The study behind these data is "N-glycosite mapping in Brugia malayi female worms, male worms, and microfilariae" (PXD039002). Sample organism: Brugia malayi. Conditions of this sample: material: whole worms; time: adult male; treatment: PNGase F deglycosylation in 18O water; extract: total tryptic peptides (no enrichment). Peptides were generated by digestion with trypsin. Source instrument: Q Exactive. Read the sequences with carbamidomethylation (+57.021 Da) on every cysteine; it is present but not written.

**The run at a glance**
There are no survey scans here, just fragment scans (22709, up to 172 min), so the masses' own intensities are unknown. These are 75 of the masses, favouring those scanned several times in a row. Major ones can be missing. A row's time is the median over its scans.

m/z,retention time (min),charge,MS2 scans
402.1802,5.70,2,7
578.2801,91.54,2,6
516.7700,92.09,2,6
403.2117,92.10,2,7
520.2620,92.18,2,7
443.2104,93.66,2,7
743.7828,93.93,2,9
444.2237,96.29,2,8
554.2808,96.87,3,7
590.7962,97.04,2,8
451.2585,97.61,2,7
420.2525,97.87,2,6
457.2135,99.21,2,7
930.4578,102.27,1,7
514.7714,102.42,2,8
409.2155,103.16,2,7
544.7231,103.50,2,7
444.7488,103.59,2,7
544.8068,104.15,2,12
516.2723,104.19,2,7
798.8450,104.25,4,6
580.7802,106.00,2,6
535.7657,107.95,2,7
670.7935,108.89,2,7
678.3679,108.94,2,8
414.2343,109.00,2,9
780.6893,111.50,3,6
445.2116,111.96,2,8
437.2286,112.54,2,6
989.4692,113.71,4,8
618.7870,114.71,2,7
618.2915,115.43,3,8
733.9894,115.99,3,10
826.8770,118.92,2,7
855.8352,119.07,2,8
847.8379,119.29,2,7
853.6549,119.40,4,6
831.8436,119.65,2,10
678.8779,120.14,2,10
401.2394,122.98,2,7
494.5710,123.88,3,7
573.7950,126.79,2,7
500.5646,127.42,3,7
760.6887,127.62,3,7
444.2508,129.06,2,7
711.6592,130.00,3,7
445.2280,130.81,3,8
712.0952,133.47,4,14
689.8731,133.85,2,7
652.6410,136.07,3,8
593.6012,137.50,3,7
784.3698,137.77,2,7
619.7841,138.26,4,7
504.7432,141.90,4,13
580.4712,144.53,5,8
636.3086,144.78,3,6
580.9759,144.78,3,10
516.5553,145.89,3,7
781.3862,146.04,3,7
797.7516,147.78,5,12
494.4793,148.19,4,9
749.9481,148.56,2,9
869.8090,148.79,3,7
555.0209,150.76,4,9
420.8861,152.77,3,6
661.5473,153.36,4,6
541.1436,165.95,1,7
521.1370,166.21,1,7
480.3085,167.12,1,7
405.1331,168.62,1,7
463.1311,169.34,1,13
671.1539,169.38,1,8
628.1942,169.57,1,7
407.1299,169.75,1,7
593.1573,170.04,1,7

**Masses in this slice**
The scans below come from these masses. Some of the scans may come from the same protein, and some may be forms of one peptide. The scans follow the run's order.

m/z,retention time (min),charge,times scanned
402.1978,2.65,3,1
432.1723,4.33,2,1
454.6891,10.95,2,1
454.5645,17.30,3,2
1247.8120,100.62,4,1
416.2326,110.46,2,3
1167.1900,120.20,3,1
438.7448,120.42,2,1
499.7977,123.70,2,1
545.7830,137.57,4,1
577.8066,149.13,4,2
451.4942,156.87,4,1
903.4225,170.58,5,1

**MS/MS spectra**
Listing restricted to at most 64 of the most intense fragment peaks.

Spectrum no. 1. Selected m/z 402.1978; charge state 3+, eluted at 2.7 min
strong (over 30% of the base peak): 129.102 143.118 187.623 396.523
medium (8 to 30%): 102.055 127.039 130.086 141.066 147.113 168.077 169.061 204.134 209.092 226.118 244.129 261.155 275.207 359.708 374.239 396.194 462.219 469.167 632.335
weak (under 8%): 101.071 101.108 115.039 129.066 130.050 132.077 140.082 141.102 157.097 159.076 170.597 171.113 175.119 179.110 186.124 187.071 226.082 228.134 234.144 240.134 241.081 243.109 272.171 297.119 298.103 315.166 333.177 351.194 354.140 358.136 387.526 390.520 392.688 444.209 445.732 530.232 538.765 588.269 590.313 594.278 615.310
Top hit: QGEGDKKEEGK
Assignment confidence: secure
Annotation: a1 (101.071), immonium K (101.108), immonium E (102.055), y1-18 (129.102), y1-17 (130.086), y1 (147.113), b2-18 (168.077), b2-17 (169.061), y2-18 (186.124), y2 (204.134), b3-18 (297.119), b3-17 (298.103), y3-18 (315.166), y3 (333.177), y6-17(2+) (351.194), b4-18 (354.140), y6(2+) (359.708), precursor-18(3+) (396.194), precursor-17(3+) (396.523), y4-18 (444.209), y8(2+) (445.732), y4 (462.219), b5-18 (469.167), y10(2+) (538.765), y5 (590.313)

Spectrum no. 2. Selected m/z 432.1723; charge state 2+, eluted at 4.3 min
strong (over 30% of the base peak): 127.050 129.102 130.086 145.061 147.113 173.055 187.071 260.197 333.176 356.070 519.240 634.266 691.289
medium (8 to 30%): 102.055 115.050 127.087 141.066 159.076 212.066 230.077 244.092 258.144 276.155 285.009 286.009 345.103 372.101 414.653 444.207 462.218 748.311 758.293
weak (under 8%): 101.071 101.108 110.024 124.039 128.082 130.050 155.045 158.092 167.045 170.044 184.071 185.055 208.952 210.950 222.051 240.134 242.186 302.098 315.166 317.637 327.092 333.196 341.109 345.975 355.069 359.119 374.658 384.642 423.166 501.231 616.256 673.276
Top hit: DGGDGEGEK
Assignment confidence: secure
Annotation: immonium K (101.108), immonium E (102.055), internal GG (115.050), y1-18 (129.102), y1-17 (130.086), a2 (145.061), y1 (147.113), b2-18 (155.045), internal GE-28 (159.076), b2 (173.055), internal GE (187.071), b3-18 (212.066), b3 (230.077), internal GEG (244.092), y2-18 (258.144), y2 (276.155), internal DGE (302.098), y3-18 (315.166), y6(2+) (317.637), b4-18 (327.092), y3 (333.176), b4 (345.103), internal GDGE (359.119), y8(2+) (374.658), precursor-18(2+) (423.166), y4-18 (444.207), y4 (462.218), y5-18 (501.231), y5 (519.240), y6-18 (616.256), y6 (634.266), y7-18 (673.276), y7 (691.289), y8 (748.311)

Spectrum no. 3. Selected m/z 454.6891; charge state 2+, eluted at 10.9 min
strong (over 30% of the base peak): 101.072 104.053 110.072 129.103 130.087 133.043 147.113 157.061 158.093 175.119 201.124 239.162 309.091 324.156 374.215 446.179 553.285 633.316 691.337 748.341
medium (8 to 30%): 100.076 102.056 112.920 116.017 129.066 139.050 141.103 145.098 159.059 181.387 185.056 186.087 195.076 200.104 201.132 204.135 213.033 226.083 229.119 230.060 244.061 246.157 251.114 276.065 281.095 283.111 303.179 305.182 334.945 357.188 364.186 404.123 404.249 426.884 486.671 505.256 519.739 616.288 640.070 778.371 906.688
Top hit: CDQMAQR
Assignment confidence: secure
Annotation: immonium Q (101.072), immonium M (104.053), a1 (133.043), y1-17 (158.093), y1 (175.119), b2 (276.065), y2 (303.179), y3-17 (357.188), y3 (374.215), b3 (404.123), precursor-17(2+) (446.179), y4 (505.256), y5-17 (616.288), y5 (633.316), y6 (748.341)

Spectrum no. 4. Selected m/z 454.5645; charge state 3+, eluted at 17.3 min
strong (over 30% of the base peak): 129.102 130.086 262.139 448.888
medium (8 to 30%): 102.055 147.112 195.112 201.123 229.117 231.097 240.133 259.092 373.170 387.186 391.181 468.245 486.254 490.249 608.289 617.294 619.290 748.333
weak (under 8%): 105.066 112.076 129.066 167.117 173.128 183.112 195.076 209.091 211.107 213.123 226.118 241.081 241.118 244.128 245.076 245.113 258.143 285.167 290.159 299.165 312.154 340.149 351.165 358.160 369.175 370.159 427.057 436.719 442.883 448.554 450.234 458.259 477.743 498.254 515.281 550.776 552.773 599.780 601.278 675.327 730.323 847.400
Top hit: KEEKVEEVEDK
Assignment confidence: secure
Annotation: immonium E (102.055), y1-18 (129.102), y1-17 (130.086), y1 (147.112), internal VE-28 (201.123), internal VE-18 (211.107), internal VE (229.117), internal EE-28 (231.097), b2-18 (240.133), internal EE-18 (241.081), b2-17 (241.118), y2-18 (244.128), internal ED (245.076), y2-17 (245.113), b2 (258.143), internal EE (259.092), y2 (262.139), b5-17(2+) (299.165), internal VEE-18 (340.149), internal VEE (358.160), b3-18 (369.175), b3-17 (370.159), y3-18 (373.170), b3 (387.186), y3 (391.181), b7(2+) (436.719), precursor-17(3+) (448.888), b8-17(2+) (477.743), b8(2+) (486.254), y4 (490.249), b4-17 (498.254), b4 (515.281), b9(2+) (550.776), y9(2+) (552.773), b10-17(2+) (599.780), y5-18 (601.278), b10(2+) (608.289), y10(2+) (617.294), y5 (619.290), y6-18 (730.323), y6 (748.333), y7 (847.400)

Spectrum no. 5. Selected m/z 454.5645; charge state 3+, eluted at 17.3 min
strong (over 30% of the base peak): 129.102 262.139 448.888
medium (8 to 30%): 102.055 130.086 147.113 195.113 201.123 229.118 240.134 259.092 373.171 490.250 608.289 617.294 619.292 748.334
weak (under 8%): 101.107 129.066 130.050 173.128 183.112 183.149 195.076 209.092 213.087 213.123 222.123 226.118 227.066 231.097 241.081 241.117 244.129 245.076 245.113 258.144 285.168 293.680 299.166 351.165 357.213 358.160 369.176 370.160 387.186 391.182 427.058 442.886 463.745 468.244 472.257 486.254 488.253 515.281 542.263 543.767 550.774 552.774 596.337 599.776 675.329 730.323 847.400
Same precursor as scan 4 and at about the same time. Recurring here: scan 4's y2, y3, y4, y5, y6, y7, y9(2+) and y10(2+).
Top hit: KEEKVEEVEDK
Assignment confidence: secure
Annotation: a1 (101.107), immonium E (102.055), y1-18 (129.102), y1-17 (130.086), y1 (147.113), internal VE-28 (201.123), internal ED-18 (227.066), internal VE (229.118), internal EE-28 (231.097), b2-18 (240.134), internal EE-18 (241.081), b2-17 (241.117), y2-18 (244.129), internal ED (245.076), y2-17 (245.113), b2 (258.144), internal EE (259.092), y2 (262.139), b5-17(2+) (299.166), internal EKV (357.213), internal VEE (358.160), b3-18 (369.176), b3-17 (370.160), y3-18 (373.171), b3 (387.186), y3 (391.182), precursor-17(3+) (448.888), b8(2+) (486.254), y8(2+) (488.253), y4 (490.250), b4 (515.281), b9-17(2+) (542.263), y9-18(2+) (543.767), b9(2+) (550.774), y9(2+) (552.774), b5-18 (596.337), b10-17(2+) (599.776), b10(2+) (608.289), y10(2+) (617.294), y5 (619.292), y6-18 (730.323), y6 (748.334), y7 (847.400)

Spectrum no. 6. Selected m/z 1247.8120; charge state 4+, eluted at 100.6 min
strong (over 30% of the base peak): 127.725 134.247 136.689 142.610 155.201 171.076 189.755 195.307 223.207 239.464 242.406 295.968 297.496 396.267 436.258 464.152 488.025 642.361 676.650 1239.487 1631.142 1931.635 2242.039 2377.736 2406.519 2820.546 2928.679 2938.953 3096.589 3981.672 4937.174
Top hit: not identified

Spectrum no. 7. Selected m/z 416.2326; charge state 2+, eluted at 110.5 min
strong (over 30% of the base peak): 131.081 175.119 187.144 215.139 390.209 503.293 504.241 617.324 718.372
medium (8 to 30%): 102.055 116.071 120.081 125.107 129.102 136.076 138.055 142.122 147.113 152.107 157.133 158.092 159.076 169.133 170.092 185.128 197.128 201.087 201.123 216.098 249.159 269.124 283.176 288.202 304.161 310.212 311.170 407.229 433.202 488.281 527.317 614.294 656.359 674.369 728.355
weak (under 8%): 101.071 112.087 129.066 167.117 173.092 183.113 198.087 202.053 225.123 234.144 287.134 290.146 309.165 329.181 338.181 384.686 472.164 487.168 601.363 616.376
Top hit: LTIAEER
Assignment confidence: secure
Annotation: immonium E (102.055), immonium R-17 (112.087), internal IA-28 (157.133), y1-17 (158.092), internal AE-28 (173.092), y1 (175.119), internal IA (185.128), a2 (187.144), b2-18 (197.128), internal AE (201.087), b2 (215.139), y2-17 (287.134), y2 (304.161), y5(2+) (309.165), b3-18 (310.212), precursor-18(2+) (407.229), y3 (433.202), y4 (504.241), y5 (617.324), y6 (718.372)

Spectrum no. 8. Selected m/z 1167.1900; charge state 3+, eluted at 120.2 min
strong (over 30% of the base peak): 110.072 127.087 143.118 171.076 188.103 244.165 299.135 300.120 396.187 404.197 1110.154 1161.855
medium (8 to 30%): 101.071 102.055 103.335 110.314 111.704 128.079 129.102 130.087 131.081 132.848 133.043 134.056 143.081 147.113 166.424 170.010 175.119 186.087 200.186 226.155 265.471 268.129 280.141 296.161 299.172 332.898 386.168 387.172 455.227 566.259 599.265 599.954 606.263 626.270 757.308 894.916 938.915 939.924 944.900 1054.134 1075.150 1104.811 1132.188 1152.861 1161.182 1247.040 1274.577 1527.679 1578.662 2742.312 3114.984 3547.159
Top hit: no confident match

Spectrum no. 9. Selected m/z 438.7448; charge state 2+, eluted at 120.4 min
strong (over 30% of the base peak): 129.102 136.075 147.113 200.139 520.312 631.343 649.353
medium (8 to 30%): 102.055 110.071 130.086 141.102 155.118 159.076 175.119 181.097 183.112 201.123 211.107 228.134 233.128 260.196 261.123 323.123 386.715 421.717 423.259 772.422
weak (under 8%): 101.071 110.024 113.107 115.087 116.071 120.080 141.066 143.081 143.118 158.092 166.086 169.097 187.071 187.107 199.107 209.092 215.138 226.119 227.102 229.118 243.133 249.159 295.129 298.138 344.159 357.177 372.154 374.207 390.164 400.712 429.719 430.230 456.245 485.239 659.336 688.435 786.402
Top hit: NIEPYLK
Assignment confidence: secure
Annotation: immonium E (102.055), y1-18 (129.102), y1-17 (130.086), immonium Y (136.075), y1 (147.113), internal EP-28 (199.107), a2 (200.139), internal EP-18 (209.092), b2-17 (211.107), internal IE-28 (215.138), internal EP (227.102), b2 (228.134), internal PY-28 (233.128), internal IE (243.133), y2 (260.196), internal PY (261.123), b3 (357.177), internal EPY-18 (372.154), internal PYL (374.207), internal EPY (390.164), y3 (423.259), precursor-17(2+) (430.230), y4 (520.312), y5-18 (631.343), y5 (649.353)

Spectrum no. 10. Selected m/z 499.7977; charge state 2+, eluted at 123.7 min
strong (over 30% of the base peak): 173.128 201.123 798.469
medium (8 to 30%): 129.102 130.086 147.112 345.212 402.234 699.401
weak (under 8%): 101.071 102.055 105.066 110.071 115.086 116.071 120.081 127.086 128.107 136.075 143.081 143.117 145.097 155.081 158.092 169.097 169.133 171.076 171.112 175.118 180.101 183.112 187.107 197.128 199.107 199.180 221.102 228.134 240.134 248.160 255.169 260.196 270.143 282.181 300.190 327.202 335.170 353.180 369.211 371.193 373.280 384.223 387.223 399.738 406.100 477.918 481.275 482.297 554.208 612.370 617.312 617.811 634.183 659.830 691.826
Top hit: SIVSLPGPTK
Assignment confidence: secure
Annotation: internal PG-28 (127.086), y1-18 (129.102), y1-17 (130.086), y1 (147.112), internal PG (155.081), internal VS-18 (169.097), internal PT-28 (171.112), a2 (173.128), b2-18 (183.112), internal VS (187.107), internal PT (199.107), b2 (201.123), y2 (248.160), b3-18 (282.181), b3 (300.190), y3-18 (327.202), y3 (345.212), internal PGPT (353.180), b4-18 (369.211), y4-18 (384.223), b4 (387.223), y8(2+) (399.738), y4 (402.234), y5-18 (481.275), b5-18 (482.297), y6 (612.370), y7 (699.401), y8 (798.469)

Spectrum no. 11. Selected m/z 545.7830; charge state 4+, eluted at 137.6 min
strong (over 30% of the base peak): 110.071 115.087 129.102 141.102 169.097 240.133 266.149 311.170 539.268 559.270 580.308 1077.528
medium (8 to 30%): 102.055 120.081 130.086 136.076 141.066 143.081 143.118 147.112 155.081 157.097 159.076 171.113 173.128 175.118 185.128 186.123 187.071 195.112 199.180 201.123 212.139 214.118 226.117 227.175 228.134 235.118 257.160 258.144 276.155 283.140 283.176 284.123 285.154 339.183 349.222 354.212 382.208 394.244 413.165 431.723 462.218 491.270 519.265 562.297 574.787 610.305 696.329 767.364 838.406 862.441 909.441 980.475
Top hit: ADKPPAPAGGVAAPAAAAHPGEEK
Assignment confidence: secure
Annotation: immonium E (102.055), immonium H (110.071), y1-18 (129.102), y1-17 (130.086), y1 (147.112), a2 (159.076), b2 (187.071), internal GGV (214.118), internal PAG (226.117), internal GVA (228.134), internal APA (240.133), y2-18 (258.144), internal PPA (266.149), y2 (276.155), internal PAGG (283.140), internal PGE (284.123), internal AGGV (285.154), internal AAPA (311.170), b7(2+) (339.183), internal PAGGV (382.208), internal KPPA (394.244), internal PGEE (413.165), b10(2+) (431.723), y4 (462.218), internal PAAAAH (519.265), y11(2+) (539.268), y5 (559.270), b6-18 (562.297), y12(2+) (574.787), b6 (580.308), y13(2+) (610.305), y6 (696.329), y7 (767.364), y8 (838.406), b10 (862.441), y9 (909.441), y10 (980.475), y11 (1077.528)

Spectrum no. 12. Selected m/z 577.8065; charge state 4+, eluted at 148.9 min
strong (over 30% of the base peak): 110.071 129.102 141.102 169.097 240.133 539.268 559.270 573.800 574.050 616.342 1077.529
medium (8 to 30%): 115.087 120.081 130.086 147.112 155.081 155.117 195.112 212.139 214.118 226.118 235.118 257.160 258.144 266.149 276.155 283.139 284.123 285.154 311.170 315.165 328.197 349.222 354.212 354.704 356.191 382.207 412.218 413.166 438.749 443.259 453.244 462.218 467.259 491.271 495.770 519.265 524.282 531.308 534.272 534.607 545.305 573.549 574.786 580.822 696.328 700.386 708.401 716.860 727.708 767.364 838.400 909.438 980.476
Against scan 11, the neutral mass is about 128.09 Da heavier. Shared peaks include scan 11's y6, y7, y8, y9, y10, y11, y11(2+) and y12(2+). Shifted by that mass, divided by the ion's charge: that scan's b2 to 315.165 (b3 here), b6 to 708.401 (b7 here), b10(2+) to 495.770 (b11(2+) here).
Top hit: KADKPPAPAGGVAAPAAAAHPGEEK
Assignment confidence: secure
Annotation: immonium H (110.071), y1-18 (129.102), y1-17 (130.086), internal PA-28 (141.102), y1 (147.112), internal PG (155.081), internal PA (169.097), internal PP (195.112), internal GGV (214.118), internal PAG (226.118), internal HP (235.118), internal APA (240.133), y2-18 (258.144), internal PPA (266.149), y2 (276.155), internal PAGG (283.139), internal PGE (284.123), internal AGGV (285.154), internal AAPA (311.170), b3 (315.165), b7(2+) (354.704), internal PAGGV (382.207), internal ADKP (412.218), internal PGEE (413.166), b9(2+) (438.749), b4 (443.259), internal PAGGVA (453.244), y4 (462.218), b10(2+) (467.259), b11(2+) (495.770), internal PAAAAH (519.265), y18(3+) (534.272), y18(3+) iso1 (534.607), y11(2+) (539.268), b12(2+) (545.305), y5 (559.270), precursor-17(4+) (573.549), precursor-17(4+) iso1 (573.800), precursor-17(4+) iso2 (574.050), y12(2+) (574.786), b13(2+) (580.822), b14(2+) (616.342), y6 (696.328), b16(2+) (700.386), b7 (708.401), y16(2+) (716.860), y7 (767.364), y8 (838.400), y9 (909.438), y10 (980.476), y11 (1077.529)

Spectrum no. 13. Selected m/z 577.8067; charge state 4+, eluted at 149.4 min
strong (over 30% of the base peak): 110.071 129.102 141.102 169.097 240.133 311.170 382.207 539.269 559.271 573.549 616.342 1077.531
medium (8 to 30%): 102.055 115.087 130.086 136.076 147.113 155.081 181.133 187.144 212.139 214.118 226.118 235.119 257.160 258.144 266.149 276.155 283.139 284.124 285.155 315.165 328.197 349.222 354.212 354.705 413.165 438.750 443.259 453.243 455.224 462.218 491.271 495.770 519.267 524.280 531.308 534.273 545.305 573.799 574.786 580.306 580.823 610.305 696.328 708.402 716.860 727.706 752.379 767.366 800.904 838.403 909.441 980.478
Same precursor as scan 12. Shared peaks include that scan's y8, y9, y10, y11, y11(2+), y12(2+), y16(2+) and y18(3+).
Top hit: KADKPPAPAGGVAAPAAAAHPGEEK
Assignment confidence: secure
Annotation: immonium E (102.055), immonium H (110.071), y1-18 (129.102), y1-17 (130.086), internal PA-28 (141.102), y1 (147.113), internal PG (155.081), internal PA (169.097), internal GGV (214.118), internal PAG (226.118), internal HP (235.119), internal APA (240.133), y2-18 (258.144), internal PPA (266.149), y2 (276.155), internal PAGG (283.139), internal PGE (284.124), internal AGGV (285.155), internal AAPA (311.170), b3 (315.165), b7(2+) (354.705), internal PAGGV (382.207), internal PGEE (413.165), b9(2+) (438.750), b4 (443.259), internal PAGGVA (453.243), y9(2+) (455.224), y4 (462.218), b11(2+) (495.770), internal PAAAAH (519.267), y18(3+) (534.273), y11(2+) (539.269), b12(2+) (545.305), y5 (559.271), precursor-17(4+) (573.549), precursor-17(4+) iso1 (573.799), y12(2+) (574.786), b13(2+) (580.823), y13(2+) (610.305), b14(2+) (616.342), y6 (696.328), b7 (708.402), y16(2+) (716.860), y17(2+) (752.379), y7 (767.366), y18(2+) (800.904), y8 (838.403), y9 (909.441), y10 (980.478), y11 (1077.531)

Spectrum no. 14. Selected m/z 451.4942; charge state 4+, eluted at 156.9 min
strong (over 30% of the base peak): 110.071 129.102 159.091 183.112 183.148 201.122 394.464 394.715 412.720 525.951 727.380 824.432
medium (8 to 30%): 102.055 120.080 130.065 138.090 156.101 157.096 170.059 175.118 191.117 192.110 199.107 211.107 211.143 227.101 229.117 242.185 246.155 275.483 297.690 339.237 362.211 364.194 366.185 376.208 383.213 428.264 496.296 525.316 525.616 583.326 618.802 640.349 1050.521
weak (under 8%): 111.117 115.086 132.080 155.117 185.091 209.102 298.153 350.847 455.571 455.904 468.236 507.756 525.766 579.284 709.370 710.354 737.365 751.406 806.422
Top hit: EVPLKWPEPSGSLHAR
Assignment confidence: secure
Annotation: a1 (102.055), immonium H (110.071), internal PS-28 (157.096), immonium W (159.091), y1 (175.118), internal PL-28 (183.148), internal PS (185.091), y3(2+) (192.110), internal PE-28 (199.107), a2 (201.122), internal HA (209.102), b2-18 (211.107), internal PL (211.143), internal PE (227.101), b2 (229.117), internal LK (242.185), y2 (246.155), y8(3+) (275.483), internal PLK (339.237), y10(3+) (350.847), y7(2+) (364.194), y3-17 (366.185), y3 (383.213), y14(4+) (394.464), y14(4+) iso1 (394.715), y8(2+) (412.720), internal LKW (428.264), y12(3+) (455.571), y12(3+) iso1 (455.904), y9-18(2+) (468.236), y4 (496.296), internal PLKW (525.316), y14(3+) (525.616), y10(2+) (525.766), y14(3+) iso1 (525.951), internal PSGSLH (579.284), y5 (583.326), y11(2+) (618.802), y6 (640.349), y7-18 (709.370), y7-17 (710.354), y7 (727.380), internal PLKWPE (751.406), y8-18 (806.422), y8 (824.432), y10 (1050.521)

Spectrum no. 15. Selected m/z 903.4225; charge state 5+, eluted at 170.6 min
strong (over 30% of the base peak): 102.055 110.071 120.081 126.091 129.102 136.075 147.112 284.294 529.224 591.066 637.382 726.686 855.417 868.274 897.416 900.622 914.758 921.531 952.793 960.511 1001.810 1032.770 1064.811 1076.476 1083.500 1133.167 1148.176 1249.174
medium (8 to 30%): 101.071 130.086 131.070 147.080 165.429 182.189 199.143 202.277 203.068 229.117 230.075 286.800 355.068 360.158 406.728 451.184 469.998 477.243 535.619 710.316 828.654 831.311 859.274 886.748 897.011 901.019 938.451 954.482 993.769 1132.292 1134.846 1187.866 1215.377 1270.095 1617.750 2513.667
Top hit: no reliable match

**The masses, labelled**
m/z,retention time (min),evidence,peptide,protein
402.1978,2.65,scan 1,QGEGDKKEEGK,"Bm85, isoform b (A0A0J9XMH3)"
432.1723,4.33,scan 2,DGGDGEGEK,"a variant or close relative of Bm85, isoform b (A0A0J9XMH3)"
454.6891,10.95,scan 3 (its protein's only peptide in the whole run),CDQMAQR,Bma-glp-4 (rests on one peptide)
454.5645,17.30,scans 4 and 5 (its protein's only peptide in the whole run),KEEKVEEVEDK,Major sperm protein (A0A0J9XYX7) (rests on one peptide)
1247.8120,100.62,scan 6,no label,-
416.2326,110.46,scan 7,LTIAEER,bma-rps-4
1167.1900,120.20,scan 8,no label,-
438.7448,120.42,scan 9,NIEPYLK,Bm9052 (A0A4E9F1K3)
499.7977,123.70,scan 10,SIVSLPGPTK,bma-rps-4
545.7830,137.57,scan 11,ADKPPAPAGGVAAPAAAAHPGEEK,"Bm85, isoform b (A0A0J9XMH3)"
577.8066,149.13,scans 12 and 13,KADKPPAPAGGVAAPAAAAHPGEEK,"Bm85, isoform b (A0A0J9XMH3)"
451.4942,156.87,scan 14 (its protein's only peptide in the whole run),EVPLKWPEPSGSLHAR,Bm4651 (A0A0H5SBN4) (rests on one peptide)
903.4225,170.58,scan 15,no label,-

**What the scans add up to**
- Scans 1, 2, 11, 12 and 13: 4 peptides of Bm85, isoform b (Bm1_02975, A0A0J9XMH3) or of its close relatives.
- Scans 7 and 10: 2 peptides of 40S ribosomal protein S4 (bma-rps-4, A0A1P6C990). These scans cover residues 234-243 and 247-253 of its 263 residues.